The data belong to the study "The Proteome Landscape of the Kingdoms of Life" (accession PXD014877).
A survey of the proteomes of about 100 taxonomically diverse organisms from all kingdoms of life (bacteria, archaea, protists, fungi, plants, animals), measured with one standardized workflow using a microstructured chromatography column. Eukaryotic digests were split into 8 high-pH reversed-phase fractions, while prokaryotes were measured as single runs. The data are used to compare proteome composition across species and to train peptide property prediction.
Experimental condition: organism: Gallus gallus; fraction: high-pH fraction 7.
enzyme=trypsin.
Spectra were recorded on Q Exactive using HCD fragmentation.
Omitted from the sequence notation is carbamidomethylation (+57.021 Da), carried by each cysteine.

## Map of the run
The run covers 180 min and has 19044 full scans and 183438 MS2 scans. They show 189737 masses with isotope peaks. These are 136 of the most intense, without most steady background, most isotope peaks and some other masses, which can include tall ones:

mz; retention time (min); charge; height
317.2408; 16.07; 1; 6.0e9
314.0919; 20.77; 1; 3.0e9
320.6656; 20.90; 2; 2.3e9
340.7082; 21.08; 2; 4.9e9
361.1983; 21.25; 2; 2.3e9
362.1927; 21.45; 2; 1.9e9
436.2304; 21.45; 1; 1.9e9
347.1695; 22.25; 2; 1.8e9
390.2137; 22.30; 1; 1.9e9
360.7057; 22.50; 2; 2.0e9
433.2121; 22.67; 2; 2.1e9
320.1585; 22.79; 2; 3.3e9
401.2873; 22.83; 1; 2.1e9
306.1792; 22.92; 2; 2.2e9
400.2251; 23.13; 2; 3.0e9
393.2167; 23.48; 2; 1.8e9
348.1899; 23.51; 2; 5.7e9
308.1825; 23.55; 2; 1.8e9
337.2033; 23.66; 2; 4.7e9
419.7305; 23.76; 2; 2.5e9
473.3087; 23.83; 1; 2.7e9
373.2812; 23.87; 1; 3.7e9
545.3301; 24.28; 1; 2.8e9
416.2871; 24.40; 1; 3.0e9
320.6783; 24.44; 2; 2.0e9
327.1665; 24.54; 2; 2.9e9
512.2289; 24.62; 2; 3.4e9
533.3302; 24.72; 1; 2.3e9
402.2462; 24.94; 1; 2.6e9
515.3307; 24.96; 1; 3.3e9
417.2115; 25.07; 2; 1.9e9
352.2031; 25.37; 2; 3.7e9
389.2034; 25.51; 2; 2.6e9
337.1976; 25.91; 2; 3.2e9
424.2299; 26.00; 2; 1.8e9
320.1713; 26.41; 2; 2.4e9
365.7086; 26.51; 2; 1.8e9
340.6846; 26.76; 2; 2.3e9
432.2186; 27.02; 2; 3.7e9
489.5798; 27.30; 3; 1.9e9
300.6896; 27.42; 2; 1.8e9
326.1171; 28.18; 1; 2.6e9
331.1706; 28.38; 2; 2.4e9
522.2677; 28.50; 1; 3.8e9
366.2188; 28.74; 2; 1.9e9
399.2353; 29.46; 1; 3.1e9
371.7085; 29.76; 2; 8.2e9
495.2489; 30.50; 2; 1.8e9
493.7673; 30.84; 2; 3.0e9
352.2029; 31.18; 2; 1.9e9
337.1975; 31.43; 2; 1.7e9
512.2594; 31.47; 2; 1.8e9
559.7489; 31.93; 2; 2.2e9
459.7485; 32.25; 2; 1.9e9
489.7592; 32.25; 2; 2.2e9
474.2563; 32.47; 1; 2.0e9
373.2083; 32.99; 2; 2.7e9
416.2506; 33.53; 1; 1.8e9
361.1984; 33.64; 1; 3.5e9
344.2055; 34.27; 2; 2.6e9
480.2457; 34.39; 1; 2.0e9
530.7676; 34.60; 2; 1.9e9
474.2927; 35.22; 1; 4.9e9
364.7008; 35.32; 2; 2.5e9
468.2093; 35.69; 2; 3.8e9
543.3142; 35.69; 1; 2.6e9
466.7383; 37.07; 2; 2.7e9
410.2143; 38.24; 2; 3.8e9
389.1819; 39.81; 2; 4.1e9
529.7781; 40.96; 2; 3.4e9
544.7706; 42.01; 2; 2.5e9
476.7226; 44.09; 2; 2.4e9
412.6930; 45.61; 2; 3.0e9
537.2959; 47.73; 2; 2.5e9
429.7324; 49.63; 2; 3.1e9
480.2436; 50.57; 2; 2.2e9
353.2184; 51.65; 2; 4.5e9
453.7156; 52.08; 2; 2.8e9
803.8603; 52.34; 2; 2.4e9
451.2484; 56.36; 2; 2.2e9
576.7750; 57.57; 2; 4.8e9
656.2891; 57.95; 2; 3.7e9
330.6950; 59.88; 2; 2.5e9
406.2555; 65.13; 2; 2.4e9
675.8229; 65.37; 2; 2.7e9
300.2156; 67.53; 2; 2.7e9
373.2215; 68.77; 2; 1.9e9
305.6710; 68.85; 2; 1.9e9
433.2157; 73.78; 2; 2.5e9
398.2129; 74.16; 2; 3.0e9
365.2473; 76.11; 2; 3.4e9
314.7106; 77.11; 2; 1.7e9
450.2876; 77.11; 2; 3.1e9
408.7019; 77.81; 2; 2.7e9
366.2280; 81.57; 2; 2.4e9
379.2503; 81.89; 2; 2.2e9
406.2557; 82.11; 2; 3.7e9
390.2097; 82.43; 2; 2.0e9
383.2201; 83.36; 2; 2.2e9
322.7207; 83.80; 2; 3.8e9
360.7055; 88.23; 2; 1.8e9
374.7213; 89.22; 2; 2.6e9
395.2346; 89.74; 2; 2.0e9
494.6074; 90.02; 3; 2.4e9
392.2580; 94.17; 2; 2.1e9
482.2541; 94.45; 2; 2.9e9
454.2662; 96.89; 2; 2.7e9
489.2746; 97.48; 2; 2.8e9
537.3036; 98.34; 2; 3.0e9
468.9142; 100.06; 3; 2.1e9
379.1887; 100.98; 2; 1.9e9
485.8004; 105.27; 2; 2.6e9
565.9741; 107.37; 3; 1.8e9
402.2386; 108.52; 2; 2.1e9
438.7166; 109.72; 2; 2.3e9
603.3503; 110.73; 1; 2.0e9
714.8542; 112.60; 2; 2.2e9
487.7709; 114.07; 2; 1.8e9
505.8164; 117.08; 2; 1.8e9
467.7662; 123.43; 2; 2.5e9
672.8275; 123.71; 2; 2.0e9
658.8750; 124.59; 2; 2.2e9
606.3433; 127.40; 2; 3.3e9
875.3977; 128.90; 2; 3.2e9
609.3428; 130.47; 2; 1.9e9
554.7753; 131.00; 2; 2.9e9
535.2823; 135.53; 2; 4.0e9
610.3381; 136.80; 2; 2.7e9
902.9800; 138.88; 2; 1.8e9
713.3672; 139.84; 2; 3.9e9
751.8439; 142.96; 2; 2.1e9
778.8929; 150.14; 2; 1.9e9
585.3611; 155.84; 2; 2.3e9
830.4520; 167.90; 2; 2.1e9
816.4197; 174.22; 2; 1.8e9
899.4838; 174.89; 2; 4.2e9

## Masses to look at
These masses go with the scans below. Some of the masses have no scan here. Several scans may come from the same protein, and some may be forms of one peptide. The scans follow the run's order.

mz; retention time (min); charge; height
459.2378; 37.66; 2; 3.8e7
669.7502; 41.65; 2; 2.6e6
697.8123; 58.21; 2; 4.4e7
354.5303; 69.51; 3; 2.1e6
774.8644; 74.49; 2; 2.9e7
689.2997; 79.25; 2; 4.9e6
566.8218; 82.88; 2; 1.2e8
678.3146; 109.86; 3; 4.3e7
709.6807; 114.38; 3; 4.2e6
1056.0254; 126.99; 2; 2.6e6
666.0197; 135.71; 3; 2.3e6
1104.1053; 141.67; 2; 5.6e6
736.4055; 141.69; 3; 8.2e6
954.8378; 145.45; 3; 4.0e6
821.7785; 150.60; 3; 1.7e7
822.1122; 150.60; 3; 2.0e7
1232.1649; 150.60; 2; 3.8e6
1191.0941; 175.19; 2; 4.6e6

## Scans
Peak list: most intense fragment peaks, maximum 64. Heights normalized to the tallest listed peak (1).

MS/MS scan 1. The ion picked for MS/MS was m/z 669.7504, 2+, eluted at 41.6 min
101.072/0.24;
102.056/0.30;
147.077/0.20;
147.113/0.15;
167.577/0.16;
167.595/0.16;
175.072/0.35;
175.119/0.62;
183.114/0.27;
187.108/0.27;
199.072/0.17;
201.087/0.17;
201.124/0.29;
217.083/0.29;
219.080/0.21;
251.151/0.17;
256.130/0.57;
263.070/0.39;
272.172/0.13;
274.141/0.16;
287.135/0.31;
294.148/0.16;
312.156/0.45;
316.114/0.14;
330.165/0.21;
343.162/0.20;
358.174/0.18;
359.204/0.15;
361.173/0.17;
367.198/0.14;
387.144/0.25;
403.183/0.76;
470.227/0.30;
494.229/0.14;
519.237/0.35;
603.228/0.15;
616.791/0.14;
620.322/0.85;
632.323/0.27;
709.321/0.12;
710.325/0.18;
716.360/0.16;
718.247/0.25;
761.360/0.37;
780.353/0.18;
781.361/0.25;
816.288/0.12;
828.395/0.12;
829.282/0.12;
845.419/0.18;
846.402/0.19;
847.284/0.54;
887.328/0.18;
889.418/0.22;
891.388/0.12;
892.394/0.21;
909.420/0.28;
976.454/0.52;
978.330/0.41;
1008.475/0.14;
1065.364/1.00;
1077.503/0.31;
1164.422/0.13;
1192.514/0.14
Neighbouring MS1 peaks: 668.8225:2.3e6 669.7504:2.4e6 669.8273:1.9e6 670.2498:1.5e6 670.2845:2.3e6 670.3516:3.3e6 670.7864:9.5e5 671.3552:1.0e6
Candidates:
* SSVSMEDTDHAC | near certain
Ion assignments: y3 = 387.144, y5 = 603.228, y6 = 718.247, y7 = 847.284, y8 = 978.330, y9 = 1065.364, y10 = 1164.422, b2 = 175.072, b3 = 274.141, b4 = 361.173, y7-H2O = 829.282, b3-H2O = 256.130, b4-H2O = 343.162, a2 = 147.077, imm(E) = 102.056
Another precursor seems to contribute: M[+15.9949]DTSQEICSPR [z=2] - y1 = 175.119, b2 = 263.070, y2 = 272.172, y3 = 359.204, y4 = 519.237, y5 = 632.323, y6 = 761.360, y7 = 889.418, y8 = 976.454, y9 = 1077.503

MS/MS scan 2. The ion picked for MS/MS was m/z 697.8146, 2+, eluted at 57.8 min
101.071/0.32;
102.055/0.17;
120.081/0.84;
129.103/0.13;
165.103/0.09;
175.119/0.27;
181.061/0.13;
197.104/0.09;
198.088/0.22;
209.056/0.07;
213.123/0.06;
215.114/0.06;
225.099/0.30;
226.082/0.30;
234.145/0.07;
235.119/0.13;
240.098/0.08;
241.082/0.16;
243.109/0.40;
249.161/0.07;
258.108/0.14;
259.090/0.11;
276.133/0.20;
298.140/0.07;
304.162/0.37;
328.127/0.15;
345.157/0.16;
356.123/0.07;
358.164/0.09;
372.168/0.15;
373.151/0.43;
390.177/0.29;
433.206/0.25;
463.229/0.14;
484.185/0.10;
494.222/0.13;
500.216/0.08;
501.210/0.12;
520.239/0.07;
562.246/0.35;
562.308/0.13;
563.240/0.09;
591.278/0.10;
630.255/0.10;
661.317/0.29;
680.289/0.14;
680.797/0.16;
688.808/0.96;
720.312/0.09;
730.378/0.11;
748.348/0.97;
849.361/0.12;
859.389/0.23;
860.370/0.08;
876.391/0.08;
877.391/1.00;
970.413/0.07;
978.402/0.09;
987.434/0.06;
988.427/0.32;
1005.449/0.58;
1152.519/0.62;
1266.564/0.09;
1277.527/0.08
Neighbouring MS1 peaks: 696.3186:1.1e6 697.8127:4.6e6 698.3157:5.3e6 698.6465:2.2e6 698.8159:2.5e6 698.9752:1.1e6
Candidates:
* QNFQESVEEER | near certain
Ion assignments: y1 = 175.119, y2 = 304.162, y3 = 433.206, y4 = 562.246, y5 = 661.317, y6 = 748.348, y7 = 877.391, y8 = 1005.449, y9 = 1152.519, y10 = 1266.564, b2 = 243.109, b3 = 390.177, y7-H2O = 859.389, y7-NH3 = 860.370, y8-H2O = 987.434, y8-NH3 = 988.427, y8-H2O²⁺ = 494.222, b2-H2O = 225.099, b2-NH3 = 226.082, b3-H2O = 372.168, b3-NH3 = 373.151, b4-NH3 = 501.210, b5-NH3 = 630.255, a1 = 101.071, a2 = 215.114, p-H2O²⁺ = 688.808, int QE-H2O = 240.098, int QE = 258.108, int FQ = 276.133, int VEE = 358.164, imm(E) = 102.055, imm(F) = 120.081

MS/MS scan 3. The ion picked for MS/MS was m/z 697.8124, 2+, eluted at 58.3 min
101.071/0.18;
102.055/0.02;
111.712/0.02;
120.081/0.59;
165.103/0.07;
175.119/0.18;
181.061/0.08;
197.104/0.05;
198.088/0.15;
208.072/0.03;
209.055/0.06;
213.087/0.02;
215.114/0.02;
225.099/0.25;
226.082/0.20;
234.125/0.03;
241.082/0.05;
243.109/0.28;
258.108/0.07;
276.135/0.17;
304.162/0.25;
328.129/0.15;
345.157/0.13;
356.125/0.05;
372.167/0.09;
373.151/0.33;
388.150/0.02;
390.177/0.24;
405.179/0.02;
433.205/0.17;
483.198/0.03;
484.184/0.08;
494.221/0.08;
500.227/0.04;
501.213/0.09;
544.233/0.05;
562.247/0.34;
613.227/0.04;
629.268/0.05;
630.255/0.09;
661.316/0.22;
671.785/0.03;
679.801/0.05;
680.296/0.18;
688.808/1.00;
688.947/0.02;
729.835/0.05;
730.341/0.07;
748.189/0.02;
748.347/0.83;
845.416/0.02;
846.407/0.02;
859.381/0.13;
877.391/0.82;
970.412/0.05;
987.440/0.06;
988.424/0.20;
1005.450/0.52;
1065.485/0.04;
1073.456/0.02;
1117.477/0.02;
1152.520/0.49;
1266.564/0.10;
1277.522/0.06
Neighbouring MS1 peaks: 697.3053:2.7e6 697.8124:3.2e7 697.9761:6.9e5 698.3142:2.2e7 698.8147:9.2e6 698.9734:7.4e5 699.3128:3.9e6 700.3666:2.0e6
Same precursor as scan 2. Shared peaks include that scan's y3, y4, y5, y6, y7, y8, y9 and y10.
Candidates:
* QNFQESVEEER | near certain
Ion assignments: y1 = 175.119, y2 = 304.162, y3 = 433.205, y4 = 562.247, y5 = 661.316, y6 = 748.347, y7 = 877.391, y8 = 1005.450, y9 = 1152.520, y10 = 1266.564, b2 = 243.109, b3 = 390.177, y4-H2O = 544.233, y6-H2O = 730.341, y7-H2O = 859.381, y8-H2O = 987.440, y8-NH3 = 988.424, y8-H2O²⁺ = 494.221, b2-H2O = 225.099, b2-NH3 = 226.082, b3-H2O = 372.167, b3-NH3 = 373.151, b4-H2O = 500.227, b4-NH3 = 501.213, b5-H2O = 629.268, b5-NH3 = 630.255, b9-H2O = 1073.456, a1 = 101.071, a2 = 215.114, p-H2O²⁺ = 688.808, int QE = 258.108, int FQ = 276.135, int FQE = 405.179, imm(E) = 102.055, imm(F) = 120.081

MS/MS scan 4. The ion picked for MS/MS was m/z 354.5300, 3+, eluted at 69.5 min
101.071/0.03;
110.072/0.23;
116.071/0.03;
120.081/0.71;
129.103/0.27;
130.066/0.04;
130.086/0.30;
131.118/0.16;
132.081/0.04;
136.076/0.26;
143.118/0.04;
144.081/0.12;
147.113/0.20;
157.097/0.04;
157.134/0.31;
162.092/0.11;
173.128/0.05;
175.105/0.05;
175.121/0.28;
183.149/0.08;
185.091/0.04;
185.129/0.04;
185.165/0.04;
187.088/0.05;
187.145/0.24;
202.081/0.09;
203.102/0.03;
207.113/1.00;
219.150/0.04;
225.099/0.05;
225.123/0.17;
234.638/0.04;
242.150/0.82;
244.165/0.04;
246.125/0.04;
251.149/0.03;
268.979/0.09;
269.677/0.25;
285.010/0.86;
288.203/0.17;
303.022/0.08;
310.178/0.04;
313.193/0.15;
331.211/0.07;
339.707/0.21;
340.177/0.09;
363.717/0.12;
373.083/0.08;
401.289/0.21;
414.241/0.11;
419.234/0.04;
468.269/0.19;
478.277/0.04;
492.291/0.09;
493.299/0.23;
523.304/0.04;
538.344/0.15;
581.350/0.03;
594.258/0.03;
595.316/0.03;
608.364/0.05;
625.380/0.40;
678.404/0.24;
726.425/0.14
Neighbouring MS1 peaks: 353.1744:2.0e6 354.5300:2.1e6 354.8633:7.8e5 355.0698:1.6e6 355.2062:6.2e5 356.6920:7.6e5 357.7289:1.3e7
Candidates:
* SFTTSHILR | near certain
Ion assignments: y1 = 175.121, y2 = 288.203, y3 = 401.289, y4 = 538.344, y4²⁺ = 269.677, y5 = 625.380, y5²⁺ = 313.193, y6 = 726.425, y6²⁺ = 363.717, y7²⁺ = 414.241, a2 = 207.113, imm(H) = 110.072, imm(F) = 120.081

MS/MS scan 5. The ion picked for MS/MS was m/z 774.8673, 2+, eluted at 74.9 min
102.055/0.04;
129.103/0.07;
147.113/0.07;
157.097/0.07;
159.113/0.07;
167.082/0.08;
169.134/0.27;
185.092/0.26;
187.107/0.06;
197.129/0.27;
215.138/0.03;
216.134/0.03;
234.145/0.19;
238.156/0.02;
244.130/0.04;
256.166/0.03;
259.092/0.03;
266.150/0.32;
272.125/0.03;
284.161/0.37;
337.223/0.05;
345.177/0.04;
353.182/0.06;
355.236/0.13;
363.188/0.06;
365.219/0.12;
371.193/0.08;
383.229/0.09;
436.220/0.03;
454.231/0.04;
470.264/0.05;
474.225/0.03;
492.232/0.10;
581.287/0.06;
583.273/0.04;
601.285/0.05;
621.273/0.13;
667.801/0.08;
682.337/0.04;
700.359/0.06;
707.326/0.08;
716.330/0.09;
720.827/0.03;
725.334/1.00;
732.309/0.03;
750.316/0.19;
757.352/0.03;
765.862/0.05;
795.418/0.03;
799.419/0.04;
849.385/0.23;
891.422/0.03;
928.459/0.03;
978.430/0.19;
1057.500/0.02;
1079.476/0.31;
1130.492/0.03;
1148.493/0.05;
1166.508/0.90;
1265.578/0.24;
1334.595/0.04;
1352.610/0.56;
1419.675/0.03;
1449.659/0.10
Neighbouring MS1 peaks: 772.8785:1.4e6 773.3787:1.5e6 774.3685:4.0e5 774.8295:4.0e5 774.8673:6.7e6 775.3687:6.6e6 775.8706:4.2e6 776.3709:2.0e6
Candidates:
* VPSVSTEVEEEESK | near certain
Ion assignments: y1 = 147.113, y2 = 234.145, y3 = 363.188, y4 = 492.232, y5 = 621.273, y6 = 750.316, y7 = 849.385, y8 = 978.430, y9 = 1079.476, y10 = 1166.508, y11 = 1265.578, y12 = 1352.610, y13 = 1449.659, y13²⁺ = 725.334, b2 = 197.129, b3 = 284.161, b4 = 383.229, b5 = 470.264, b7 = 700.359, b8 = 799.419, b9 = 928.459, b10 = 1057.500, y1-H2O = 129.103, y2-H2O = 216.134, y3-H2O = 345.177, y6-H2O = 732.309, y10-H2O = 1148.493, y12-H2O = 1334.595, y12-H2O²⁺ = 667.801, y13-H2O²⁺ = 716.330, b3-H2O = 266.150, b4-H2O = 365.219, b7-H2O = 682.337, a2 = 169.134, a3 = 256.166, a4 = 355.236, p-H2O²⁺ = 765.862, int PS-CO = 157.097, int SV-CO = 159.113, int PS-H2O = 167.082, int PS = 185.092, int SV = 187.107, int EE = 259.092, int PSVS = 371.193, int PSVSTE = 601.285, imm(E) = 102.055

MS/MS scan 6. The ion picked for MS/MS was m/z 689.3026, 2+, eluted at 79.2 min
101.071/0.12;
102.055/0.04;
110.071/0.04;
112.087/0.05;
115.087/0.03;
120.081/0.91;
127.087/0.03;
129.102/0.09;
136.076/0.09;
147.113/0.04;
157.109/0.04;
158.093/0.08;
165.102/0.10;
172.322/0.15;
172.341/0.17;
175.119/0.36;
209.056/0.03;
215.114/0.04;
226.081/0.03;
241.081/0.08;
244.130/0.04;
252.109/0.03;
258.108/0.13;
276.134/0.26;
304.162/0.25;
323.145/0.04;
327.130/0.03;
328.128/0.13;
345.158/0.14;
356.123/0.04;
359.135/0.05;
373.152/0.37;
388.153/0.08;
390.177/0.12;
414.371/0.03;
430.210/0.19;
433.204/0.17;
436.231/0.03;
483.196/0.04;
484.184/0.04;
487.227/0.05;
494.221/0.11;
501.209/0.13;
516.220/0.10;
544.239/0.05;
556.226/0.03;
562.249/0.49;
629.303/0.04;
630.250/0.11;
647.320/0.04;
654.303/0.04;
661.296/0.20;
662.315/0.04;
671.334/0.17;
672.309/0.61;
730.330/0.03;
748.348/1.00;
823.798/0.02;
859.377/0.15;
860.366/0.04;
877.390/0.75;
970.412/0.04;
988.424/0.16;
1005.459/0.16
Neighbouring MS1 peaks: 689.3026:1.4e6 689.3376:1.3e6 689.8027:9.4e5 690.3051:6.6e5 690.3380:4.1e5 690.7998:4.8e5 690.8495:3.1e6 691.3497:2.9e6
Compared with scan 3, the neutral mass is about 17.02 Da lighter. Shared peaks include scan 3's y1, y2, y3, y4, y6, y7 and y8. Moved by the same mass: scan 3's b3 to 373.152.
Candidates:
* [-17.0265]-QNFQESVEEER | near certain
Ion assignments: y1 = 175.119, y2 = 304.162, y3 = 433.204, y4 = 562.249, y6 = 748.348, y7 = 877.390, y8 = 1005.459, b2 = 226.081, b3 = 373.152, b4 = 501.209, b5 = 630.250, y1-H2O = 157.109, y1-NH3 = 158.093, y4-H2O = 544.239, y6-H2O = 730.330, y7-H2O = 859.377, y7-NH3 = 860.366, y8-NH3 = 988.424, y8-H2O²⁺ = 494.221, b2-NH3 = 209.056, b3-NH3 = 356.123, b4-H2O = 483.196, b4-NH3 = 484.184, a3 = 345.158, int QE = 258.108, int FQ = 276.134, int NFQ = 390.177, imm(Q) = 101.071, imm(E) = 102.055, imm(R-NH3) = 112.087, imm(F) = 120.081

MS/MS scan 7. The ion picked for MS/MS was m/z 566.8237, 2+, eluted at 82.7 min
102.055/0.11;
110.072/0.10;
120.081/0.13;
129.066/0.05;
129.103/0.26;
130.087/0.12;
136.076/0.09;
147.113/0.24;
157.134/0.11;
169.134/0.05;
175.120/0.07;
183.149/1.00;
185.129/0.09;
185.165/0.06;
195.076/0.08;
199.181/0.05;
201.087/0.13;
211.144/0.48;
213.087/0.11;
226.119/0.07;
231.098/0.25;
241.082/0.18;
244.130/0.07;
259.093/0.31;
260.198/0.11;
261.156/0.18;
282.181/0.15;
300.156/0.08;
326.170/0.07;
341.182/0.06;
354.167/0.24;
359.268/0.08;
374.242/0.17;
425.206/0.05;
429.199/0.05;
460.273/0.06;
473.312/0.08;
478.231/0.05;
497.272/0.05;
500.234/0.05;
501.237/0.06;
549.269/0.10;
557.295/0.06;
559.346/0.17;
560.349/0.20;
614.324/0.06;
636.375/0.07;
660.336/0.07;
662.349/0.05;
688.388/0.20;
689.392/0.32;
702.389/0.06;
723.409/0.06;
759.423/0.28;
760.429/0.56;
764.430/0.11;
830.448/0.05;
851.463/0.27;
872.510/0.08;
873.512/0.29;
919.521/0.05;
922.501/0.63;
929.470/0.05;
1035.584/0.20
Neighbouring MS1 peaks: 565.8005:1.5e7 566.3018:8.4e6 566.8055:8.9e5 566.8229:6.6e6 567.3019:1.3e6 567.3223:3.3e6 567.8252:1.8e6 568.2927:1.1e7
Candidates:
* PLASGAYVLNK | near certain
Ion assignments: y1 = 147.113, y2 = 261.156, y3 = 374.242, y4 = 473.312, y5 = 636.375, y7 = 764.430, y8 = 851.463, y9 = 922.501, y10 = 1035.584, b2 = 211.144, b3 = 282.181, b6 = 497.272, b7 = 660.336, y1-H2O = 129.103, y1-NH3 = 130.087, y2-NH3 = 244.130, a2 = 183.149, int GA = 129.066, int LA-CO = 157.134, int LA = 185.129, imm(Y) = 136.076

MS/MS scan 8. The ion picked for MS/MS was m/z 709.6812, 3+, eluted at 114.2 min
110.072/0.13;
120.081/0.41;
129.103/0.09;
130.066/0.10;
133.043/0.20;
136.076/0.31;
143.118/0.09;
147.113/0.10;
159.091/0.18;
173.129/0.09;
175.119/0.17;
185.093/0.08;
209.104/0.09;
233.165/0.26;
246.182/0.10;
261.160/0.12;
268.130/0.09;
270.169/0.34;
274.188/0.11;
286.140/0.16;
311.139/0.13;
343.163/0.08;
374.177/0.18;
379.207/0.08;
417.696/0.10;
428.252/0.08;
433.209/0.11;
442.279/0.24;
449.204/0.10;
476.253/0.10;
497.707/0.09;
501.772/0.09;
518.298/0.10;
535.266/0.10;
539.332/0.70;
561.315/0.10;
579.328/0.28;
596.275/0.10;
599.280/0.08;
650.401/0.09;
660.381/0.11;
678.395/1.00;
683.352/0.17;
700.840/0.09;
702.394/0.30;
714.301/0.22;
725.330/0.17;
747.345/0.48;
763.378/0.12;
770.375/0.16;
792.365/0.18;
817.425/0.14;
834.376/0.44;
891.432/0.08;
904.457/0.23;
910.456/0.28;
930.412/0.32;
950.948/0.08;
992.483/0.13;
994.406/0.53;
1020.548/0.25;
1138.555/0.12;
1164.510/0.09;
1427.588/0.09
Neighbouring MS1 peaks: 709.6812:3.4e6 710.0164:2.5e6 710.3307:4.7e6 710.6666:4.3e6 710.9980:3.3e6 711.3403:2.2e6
Candidates:
* AHGLSLVPSTGICSPDM[+15.9949]VNR | near certain
Ion assignments: y1 = 175.119, y4 = 535.266, y6 = 747.345, y6²⁺ = 374.177, y7 = 834.376, y7²⁺ = 417.696, y8 = 994.406, y8²⁺ = 497.707, y10 = 1164.510, y13²⁺ = 725.330, b2 = 209.104, b4 = 379.207, b6 = 579.328, b7 = 678.395, b11 = 1020.548, y6-CH4SO = 683.352, y7-CH4SO = 770.375, y8-CH4SO = 930.412, b6-H2O = 561.315, b7-H2O = 660.381, b11-H2O²⁺ = 501.772, a7 = 650.401, int PST-H2O = 268.130, int PST = 286.140, int PSTG = 343.163, imm(H) = 110.072, imm(C(cam)) = 133.043

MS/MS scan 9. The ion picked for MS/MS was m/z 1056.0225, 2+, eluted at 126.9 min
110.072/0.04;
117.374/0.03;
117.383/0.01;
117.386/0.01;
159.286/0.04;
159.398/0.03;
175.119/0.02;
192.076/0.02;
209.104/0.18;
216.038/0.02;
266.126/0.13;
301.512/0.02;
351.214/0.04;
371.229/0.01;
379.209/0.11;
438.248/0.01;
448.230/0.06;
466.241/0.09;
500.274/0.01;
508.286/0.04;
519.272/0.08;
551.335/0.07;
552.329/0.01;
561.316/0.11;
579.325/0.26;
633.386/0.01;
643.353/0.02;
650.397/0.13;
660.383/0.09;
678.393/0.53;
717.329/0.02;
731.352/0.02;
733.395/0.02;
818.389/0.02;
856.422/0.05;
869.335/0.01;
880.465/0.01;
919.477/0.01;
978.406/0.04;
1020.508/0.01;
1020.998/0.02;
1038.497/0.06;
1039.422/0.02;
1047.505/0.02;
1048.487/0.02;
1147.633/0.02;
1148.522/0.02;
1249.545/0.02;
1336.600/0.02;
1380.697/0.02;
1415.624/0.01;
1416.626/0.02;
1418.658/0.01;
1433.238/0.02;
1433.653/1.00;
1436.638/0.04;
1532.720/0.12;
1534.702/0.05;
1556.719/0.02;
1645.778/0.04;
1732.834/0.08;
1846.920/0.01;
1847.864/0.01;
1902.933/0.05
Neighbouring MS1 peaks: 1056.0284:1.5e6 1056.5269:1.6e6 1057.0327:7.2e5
Compared with scan 8, the neutral mass is about 15.99 Da lighter. The peaks in common include that scan's b2, b4, b6, b7 and y1. Shifted by that mass: that scan's y4 to 519.272, y6 to 731.352, y7 to 818.389, y8 to 978.406, y10 to 1148.522.
Candidates:
* AHGLSLVPSTGICSPDMVNR | near certain
Ion assignments: y1 = 175.119, y4 = 519.272, y6 = 731.352, y7 = 818.389, y8 = 978.406, y10 = 1148.522, y12 = 1336.600, y13 = 1433.653, y13²⁺ = 717.329, y14 = 1532.720, y16 = 1732.834, y18 = 1902.933, y19²⁺ = 1020.508, b2 = 209.104, b3 = 266.126, b4 = 379.209, b5 = 466.241, b6 = 579.325, b7 = 678.393, b14 = 1380.697, y13-NH3 = 1416.626, b5-H2O = 448.230, b6-H2O = 561.316, b7-H2O = 660.383, a4 = 351.214, a5 = 438.248, a7 = 650.397, p-NH3²⁺ = 1047.505, int GLSL = 371.229, imm(H) = 110.072

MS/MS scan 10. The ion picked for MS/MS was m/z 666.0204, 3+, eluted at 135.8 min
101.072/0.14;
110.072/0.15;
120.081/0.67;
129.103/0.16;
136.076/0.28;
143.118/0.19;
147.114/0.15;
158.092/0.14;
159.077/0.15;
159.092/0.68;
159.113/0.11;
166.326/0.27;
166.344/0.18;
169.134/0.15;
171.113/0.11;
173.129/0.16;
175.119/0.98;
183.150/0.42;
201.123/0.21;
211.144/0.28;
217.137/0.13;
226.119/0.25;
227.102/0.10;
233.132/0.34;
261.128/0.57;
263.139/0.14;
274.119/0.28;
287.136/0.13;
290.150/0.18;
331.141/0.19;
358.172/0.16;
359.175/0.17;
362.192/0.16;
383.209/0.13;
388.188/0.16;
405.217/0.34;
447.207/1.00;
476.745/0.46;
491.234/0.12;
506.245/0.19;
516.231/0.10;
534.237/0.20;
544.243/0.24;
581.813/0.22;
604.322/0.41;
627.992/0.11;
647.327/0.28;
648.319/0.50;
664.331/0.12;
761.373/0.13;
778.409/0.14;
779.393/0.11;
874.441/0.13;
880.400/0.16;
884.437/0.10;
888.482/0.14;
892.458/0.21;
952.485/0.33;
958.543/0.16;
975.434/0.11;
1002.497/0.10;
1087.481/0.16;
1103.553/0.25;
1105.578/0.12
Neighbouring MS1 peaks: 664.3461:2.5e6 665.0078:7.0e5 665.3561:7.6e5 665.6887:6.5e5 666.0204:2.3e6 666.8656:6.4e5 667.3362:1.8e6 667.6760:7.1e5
Candidates:
* IPPELNNITQLNEHFSK selected as M+2 | very likely
Ion assignments: y1 = 147.114, y5 = 647.327, y7 = 874.441, y8 = 1002.497, y9 = 1103.553, y13²⁺ = 779.393, y15²⁺ = 892.458, b2 = 211.144, b7 = 778.409, y1-H2O = 129.103, b7-NH3 = 761.373, a2 = 183.150, imm(Q) = 101.072, imm(H) = 110.072, imm(F) = 120.081

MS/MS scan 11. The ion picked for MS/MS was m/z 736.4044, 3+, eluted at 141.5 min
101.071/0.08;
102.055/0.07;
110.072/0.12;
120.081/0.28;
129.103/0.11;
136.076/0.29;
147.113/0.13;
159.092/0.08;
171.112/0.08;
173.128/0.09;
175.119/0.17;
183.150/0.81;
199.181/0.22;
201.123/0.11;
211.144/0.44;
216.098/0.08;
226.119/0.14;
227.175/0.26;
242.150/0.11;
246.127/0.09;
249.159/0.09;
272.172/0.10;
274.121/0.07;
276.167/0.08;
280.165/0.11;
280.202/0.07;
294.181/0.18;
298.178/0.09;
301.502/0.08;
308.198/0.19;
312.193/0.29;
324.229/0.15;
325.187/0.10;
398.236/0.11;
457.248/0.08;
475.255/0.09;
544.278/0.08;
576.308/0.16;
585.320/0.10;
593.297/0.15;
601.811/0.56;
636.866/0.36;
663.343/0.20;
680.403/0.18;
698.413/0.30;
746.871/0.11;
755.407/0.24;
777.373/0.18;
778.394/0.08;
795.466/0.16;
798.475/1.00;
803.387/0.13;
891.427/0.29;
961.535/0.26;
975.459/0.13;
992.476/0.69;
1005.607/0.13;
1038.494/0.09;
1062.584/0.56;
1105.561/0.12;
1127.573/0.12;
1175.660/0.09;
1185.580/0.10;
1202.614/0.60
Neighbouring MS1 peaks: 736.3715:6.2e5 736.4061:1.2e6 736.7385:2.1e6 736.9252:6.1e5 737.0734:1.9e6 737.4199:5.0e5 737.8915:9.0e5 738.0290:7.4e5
Candidates:
* IIIQTEPPIPITNNSSNVTR | near certain
Ion assignments: y1 = 175.119, y2 = 276.167, y5 = 576.308, y6 = 663.343, y8 = 891.427, y9 = 992.476, y10 = 1105.561, y11 = 1202.614, y11²⁺ = 601.811, y14²⁺ = 755.407, b2 = 227.175, b6 = 698.413, b7 = 795.466, b9 = 1005.607, y9-NH3 = 975.459, y10-H2O²⁺ = 544.278, y11-NH3 = 1185.580, y11-NH3²⁺ = 593.297, b6-H2O = 680.403, a2 = 199.181, int PIT-H2O = 294.181, int PPI = 308.198, int PIT = 312.193, int IPI = 324.229, imm(Q) = 101.071, imm(E) = 102.055

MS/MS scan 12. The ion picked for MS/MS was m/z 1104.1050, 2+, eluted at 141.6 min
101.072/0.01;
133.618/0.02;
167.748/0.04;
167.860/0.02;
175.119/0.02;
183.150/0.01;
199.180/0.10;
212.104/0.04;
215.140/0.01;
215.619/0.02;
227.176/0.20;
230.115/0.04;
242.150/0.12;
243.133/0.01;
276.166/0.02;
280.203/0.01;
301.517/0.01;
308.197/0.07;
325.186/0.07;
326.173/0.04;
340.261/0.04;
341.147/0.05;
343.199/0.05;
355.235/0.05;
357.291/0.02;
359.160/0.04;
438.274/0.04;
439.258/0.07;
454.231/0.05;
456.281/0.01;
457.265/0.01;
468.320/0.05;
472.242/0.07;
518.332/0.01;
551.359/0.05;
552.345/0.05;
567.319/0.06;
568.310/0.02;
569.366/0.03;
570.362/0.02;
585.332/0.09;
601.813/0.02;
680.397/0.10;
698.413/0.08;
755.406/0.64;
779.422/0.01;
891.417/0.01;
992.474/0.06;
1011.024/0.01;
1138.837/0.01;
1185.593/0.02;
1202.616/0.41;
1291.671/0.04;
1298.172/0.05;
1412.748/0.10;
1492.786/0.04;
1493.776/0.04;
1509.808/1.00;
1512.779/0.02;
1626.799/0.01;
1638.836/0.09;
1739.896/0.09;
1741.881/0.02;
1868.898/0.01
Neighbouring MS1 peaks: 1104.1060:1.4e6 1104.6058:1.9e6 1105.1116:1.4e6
The same neutral mass as scan 11, in a different charge state and at about the same time. Shared peaks include scan 11's b6, y1, y2, y8, y9, y11, y11²⁺ and y14²⁺.
Candidates:
* IIIQTEPPIPITNNSSNVTR | near certain
Ion assignments: y1 = 175.119, y2 = 276.166, y8 = 891.417, y9 = 992.474, y11 = 1202.616, y11²⁺ = 601.813, y13 = 1412.748, y14 = 1509.808, y14²⁺ = 755.406, y15 = 1638.836, y16 = 1739.896, b2 = 227.176, b3 = 340.261, b4 = 468.320, b5 = 569.366, b6 = 698.413, y11-NH3 = 1185.593, y14-NH3 = 1492.786, b5-H2O = 551.359, b5-NH3 = 552.345, b6-H2O = 680.397, a2 = 199.180, int QT-H2O = 212.104, int IT = 215.140, int QT = 230.115, int IQ = 242.150, int PPI = 308.197, int IQT-H2O = 325.186, int QTE-H2O = 341.147, int IQT = 343.199, int IIQ = 355.235, int QTE = 359.160, int IIQT = 456.281, int IQTE = 472.242, int PPIPI = 518.332, imm(Q) = 101.072, y14-NH3 iso1 = 1493.776

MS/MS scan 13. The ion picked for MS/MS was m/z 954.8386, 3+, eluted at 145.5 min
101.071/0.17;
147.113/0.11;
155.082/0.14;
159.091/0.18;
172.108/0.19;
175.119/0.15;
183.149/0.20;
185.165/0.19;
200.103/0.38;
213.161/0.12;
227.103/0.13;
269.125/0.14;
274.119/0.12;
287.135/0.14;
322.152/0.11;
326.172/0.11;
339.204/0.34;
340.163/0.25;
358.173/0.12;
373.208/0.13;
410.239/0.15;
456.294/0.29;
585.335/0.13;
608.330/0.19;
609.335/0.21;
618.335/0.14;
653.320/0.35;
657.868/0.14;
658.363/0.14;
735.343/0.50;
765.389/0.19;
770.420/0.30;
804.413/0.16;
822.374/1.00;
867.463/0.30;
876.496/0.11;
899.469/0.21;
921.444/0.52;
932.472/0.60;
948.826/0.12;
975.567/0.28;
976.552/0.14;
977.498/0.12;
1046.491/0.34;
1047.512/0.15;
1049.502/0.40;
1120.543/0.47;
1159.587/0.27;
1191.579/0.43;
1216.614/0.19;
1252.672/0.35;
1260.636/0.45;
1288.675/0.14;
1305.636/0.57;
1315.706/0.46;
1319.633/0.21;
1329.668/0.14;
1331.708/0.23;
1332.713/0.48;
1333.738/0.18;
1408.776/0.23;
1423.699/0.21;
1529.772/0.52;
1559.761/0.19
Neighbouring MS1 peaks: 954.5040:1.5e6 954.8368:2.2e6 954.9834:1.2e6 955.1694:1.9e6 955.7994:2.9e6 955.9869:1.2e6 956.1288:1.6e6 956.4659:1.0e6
Candidates:
* QASAPITVSHLQVPIQAAQVSPYNEGR selected as M+1 | near certain
Ion assignments: y1 = 175.119, y6 = 735.343, y7 = 822.374, y8 = 921.444, y9 = 1049.502, y10 = 1120.543, y11 = 1191.579, y12 = 1319.633, y14 = 1529.772, y14²⁺ = 765.389, y23²⁺ = 1252.672, y25²⁺ = 1331.708, b2 = 200.103, b3 = 287.135, b4 = 358.173, b3-H2O = 269.125, b4-H2O = 340.163, b12-H2O²⁺ = 608.330, b13-H2O²⁺ = 657.868, a1 = 101.071, a2 = 172.108, p-NH3³⁺ = 948.826, int PIQ = 339.204, int PIQA = 410.239, int PIQAAQ = 609.335

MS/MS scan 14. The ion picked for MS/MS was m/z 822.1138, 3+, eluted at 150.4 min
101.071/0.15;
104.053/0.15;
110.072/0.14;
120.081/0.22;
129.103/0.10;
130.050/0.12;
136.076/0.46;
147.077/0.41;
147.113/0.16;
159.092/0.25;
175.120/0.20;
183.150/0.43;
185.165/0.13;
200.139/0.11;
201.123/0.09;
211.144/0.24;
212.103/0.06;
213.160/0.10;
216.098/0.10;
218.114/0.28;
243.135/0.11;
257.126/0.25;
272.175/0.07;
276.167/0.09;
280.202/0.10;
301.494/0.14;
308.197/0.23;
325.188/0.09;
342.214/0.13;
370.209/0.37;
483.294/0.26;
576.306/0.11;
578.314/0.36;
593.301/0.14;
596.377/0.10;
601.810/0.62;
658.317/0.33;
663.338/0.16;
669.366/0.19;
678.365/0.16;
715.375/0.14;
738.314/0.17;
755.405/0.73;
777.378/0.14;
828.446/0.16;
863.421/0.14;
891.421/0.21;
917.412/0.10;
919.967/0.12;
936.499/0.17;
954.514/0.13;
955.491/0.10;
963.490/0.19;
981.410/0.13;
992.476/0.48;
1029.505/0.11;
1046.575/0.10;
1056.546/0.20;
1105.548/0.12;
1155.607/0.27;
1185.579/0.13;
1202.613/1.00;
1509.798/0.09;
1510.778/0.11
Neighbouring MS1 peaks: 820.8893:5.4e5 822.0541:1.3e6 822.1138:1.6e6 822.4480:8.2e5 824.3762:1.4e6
Candidates:
* AANIIIQTEPPIPITNNSSNVTR selected as M+1 | near certain
Ion assignments: y1 = 175.120, y2 = 276.167, y5 = 576.306, y6 = 663.338, y7 = 777.378, y8 = 891.421, y9 = 992.476, y10 = 1105.548, y11 = 1202.613, y11²⁺ = 601.810, y14 = 1509.798, y14²⁺ = 755.405, b3 = 257.126, b4 = 370.209, b5 = 483.294, b6 = 596.377, b9 = 954.514, y11-NH3 = 1185.579, y11-NH3²⁺ = 593.301, b9-H2O = 936.499, a4 = 342.214, int PI-CO = 183.150, int VT = 201.123, int PI = 211.144, int TN = 216.098, int PPI = 308.197, imm(Q) = 101.071

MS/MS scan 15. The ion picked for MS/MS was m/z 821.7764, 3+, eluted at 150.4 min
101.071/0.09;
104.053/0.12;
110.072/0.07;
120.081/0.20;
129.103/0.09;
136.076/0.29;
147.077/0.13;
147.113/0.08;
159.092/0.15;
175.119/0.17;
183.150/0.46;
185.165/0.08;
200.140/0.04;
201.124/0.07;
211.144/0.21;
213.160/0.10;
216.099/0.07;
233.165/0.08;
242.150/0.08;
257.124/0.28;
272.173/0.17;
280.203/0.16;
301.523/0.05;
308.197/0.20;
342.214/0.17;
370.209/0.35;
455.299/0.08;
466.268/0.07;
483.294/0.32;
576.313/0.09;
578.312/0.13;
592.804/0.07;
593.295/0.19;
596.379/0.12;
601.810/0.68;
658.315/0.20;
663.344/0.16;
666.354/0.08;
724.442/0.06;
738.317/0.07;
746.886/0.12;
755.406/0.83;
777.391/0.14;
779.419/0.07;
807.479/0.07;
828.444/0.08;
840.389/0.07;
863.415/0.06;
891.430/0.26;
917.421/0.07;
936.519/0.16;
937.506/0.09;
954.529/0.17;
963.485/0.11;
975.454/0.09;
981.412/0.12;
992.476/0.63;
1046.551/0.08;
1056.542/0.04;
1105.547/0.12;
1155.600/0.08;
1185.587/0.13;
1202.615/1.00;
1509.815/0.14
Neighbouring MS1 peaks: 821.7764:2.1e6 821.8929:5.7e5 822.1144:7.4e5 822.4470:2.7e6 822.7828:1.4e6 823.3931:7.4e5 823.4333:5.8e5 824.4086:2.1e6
Relative to scan 12, the neutral mass is about 256.11 Da heavier. The peaks in common include that scan's y1, y8, y9, y11, y11²⁺, y14 and y14²⁺. Shifted by that mass: scan 12's b2 to 483.294 (b5 here), b3 to 596.379 (b6 here), b4 to 724.442 (b7 here), b6 to 954.529 (b9 here).
Candidates:
* AANIIIQTEPPIPITNNSSNVTR | near certain
Ion assignments: y1 = 175.119, y5 = 576.313, y6 = 663.344, y7 = 777.391, y8 = 891.430, y9 = 992.476, y11 = 1202.615, y11²⁺ = 601.810, y14 = 1509.815, y14²⁺ = 755.406, b3 = 257.124, b4 = 370.209, b5 = 483.294, b6 = 596.379, b7 = 724.442, b9 = 954.529, y9-NH3 = 975.454, y11-NH3 = 1185.587, y11-H2O²⁺ = 592.804, y11-NH3²⁺ = 593.295, y14-NH3²⁺ = 746.886, b5-NH3 = 466.268, b8-H2O = 807.479, b9-H2O = 936.519, b9-NH3 = 937.506, a4 = 342.214, a5 = 455.299, int PI-CO = 183.150, int VT = 201.124, int PI = 211.144, int TN = 216.099, int IQ = 242.150, int PPI = 308.197, imm(Q) = 101.071

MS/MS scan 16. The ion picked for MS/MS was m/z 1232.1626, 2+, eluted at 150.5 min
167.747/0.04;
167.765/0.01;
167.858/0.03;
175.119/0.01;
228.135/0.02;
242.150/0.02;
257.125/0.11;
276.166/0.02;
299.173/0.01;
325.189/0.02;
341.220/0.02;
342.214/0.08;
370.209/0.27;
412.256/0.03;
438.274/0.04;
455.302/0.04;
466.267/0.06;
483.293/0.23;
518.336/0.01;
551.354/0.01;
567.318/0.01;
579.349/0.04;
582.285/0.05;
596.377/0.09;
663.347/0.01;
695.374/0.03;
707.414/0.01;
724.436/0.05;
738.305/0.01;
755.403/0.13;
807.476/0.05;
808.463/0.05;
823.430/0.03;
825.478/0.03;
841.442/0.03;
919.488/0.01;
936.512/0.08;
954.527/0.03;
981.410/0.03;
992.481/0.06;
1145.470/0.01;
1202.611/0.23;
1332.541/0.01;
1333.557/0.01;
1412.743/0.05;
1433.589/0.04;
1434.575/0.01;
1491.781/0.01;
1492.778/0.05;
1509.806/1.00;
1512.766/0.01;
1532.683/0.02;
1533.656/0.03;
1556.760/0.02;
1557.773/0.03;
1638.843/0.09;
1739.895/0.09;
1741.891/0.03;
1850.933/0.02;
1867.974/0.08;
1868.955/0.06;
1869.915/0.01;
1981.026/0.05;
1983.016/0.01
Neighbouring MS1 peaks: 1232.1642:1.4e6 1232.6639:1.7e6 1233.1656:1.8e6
Same neutral mass as scan 15, in a different charge state and at about the same time. Recurring here: that scan's b7, b9, y1, y6, y9, y11, y14 and y14²⁺.
Candidates:
* AANIIIQTEPPIPITNNSSNVTR | near certain
Ion assignments: y1 = 175.119, y2 = 276.166, y6 = 663.347, y9 = 992.481, y11 = 1202.611, y13 = 1412.743, y14 = 1509.806, y14²⁺ = 755.403, y15 = 1638.843, y16 = 1739.895, y17 = 1867.974, y18 = 1981.026, b3 = 257.125, b4 = 370.209, b5 = 483.293, b6 = 596.377, b7 = 724.436, b8 = 825.478, b9 = 954.527, y14-H2O = 1491.781, y14-NH3 = 1492.778, y17-NH3 = 1850.933, b5-NH3 = 466.267, b6-NH3 = 579.349, b7-NH3 = 707.414, b8-H2O = 807.476, b8-NH3 = 808.463, b9-H2O = 936.512, a4 = 342.214, int NI = 228.135, int IQ = 242.150, int ANI = 299.173, int NII = 341.220, int ANII = 412.256, int PPIPI = 518.336

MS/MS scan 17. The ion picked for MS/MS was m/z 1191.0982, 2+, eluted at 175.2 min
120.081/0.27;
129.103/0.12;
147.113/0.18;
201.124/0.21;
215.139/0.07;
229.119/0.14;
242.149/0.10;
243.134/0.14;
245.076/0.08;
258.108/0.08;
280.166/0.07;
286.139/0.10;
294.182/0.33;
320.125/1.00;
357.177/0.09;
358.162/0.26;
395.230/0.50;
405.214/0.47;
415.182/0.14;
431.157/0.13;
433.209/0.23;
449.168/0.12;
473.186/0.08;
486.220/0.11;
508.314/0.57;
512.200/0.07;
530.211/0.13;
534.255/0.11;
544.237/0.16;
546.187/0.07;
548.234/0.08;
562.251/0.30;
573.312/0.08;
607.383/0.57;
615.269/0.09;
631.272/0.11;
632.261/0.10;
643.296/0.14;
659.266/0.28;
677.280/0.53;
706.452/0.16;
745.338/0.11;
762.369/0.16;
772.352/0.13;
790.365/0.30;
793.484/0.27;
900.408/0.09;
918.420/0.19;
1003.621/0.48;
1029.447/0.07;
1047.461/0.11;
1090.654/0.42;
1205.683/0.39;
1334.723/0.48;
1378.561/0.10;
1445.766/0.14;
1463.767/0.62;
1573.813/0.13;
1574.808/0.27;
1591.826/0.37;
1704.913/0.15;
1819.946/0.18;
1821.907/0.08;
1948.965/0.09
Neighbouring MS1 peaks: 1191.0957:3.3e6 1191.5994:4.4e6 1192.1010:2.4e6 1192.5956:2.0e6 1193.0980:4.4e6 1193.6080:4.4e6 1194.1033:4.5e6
Candidates:
* FGDIEDLQEEDSPLSVVLTFK | very likely
Ion assignments: y1 = 147.113, y2 = 294.182, y3 = 395.230, y4 = 508.314, y5 = 607.383, y6 = 706.452, y7 = 793.484, y9 = 1003.621, y10 = 1090.654, y11 = 1205.683, y12 = 1334.723, y13 = 1463.767, y14 = 1591.826, y15 = 1704.913, y16 = 1819.946, y17 = 1948.965, b3 = 320.125, b4 = 433.209, b5 = 562.251, b6 = 677.280, b7 = 790.365, b8 = 918.420, b9 = 1047.461, b12 = 1378.561, y1-H2O = 129.103, y13-H2O = 1445.766, y14-H2O = 1573.813, y14-NH3 = 1574.808, b5-H2O = 544.237, b6-H2O = 659.266, b7-H2O = 772.352, b8-H2O = 900.408, b9-H2O = 1029.447, a4 = 405.214, a5 = 534.255, a7 = 762.369, int LS = 201.124, int LT = 215.139, int DI = 229.119, int LQ = 242.149, int IE = 243.134, int ED = 245.076, int QE = 258.108, int GDI = 286.139, int DLQ = 357.177, int DIE = 358.162, int GDIE = 415.182, int DIED = 473.186, int EDLQ = 486.220, imm(F) = 120.081

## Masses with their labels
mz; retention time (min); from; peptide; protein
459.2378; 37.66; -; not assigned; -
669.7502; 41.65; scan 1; SSVSMEDTDHAC; MITF
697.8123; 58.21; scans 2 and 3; QNFQESVEEER; RBM27
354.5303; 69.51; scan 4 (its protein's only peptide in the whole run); SFTTSHILR; ZNF76 (rests on one peptide)
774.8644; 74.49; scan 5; VPSVSTEVEEEESK; RBM27
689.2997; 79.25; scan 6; [-17.0265]-QNFQESVEEER; RBM27
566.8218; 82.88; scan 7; PLASGAYVLNK; RBM27
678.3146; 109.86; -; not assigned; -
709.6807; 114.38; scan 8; AHGLSLVPSTGICSPDM[+15.9949]VNR; MITF
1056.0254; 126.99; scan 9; AHGLSLVPSTGICSPDMVNR; MITF
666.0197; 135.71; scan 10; IPPELNNITQLNEHFSK selected as M+2; RBM27
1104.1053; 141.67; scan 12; IIIQTEPPIPITNNSSNVTR; RBM27
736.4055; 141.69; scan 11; IIIQTEPPIPITNNSSNVTR; RBM27
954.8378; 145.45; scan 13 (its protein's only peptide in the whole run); QASAPITVSHLQVPIQAAQVSPYNEGR selected as M+1; ZFP64 (rests on one peptide)
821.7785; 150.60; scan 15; AANIIIQTEPPIPITNNSSNVTR; RBM27
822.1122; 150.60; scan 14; AANIIIQTEPPIPITNNSSNVTR selected as M+1; RBM27
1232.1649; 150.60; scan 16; AANIIIQTEPPIPITNNSSNVTR; RBM27
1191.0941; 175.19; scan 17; FGDIEDLQEEDSPLSVVLTFK; RBM27

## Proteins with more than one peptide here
- Scans 1, 8 and 9: 2 peptides of Melanocyte inducing transcription factor (MITF, A0A3Q2U6P0). These scans cover residues 366-385 and 480-491 of its 491 residues.
- Scans 2, 3, 5, 6, 7, 10, 11, 12, 14, 15, 16 and 17: 7 peptides of RNA binding motif protein 27 (RBM27, F1NM59). These scans cover residues 106-116, 461-483, 537-553, 654-664, 914-934 and 963-976 of its 1006 residues.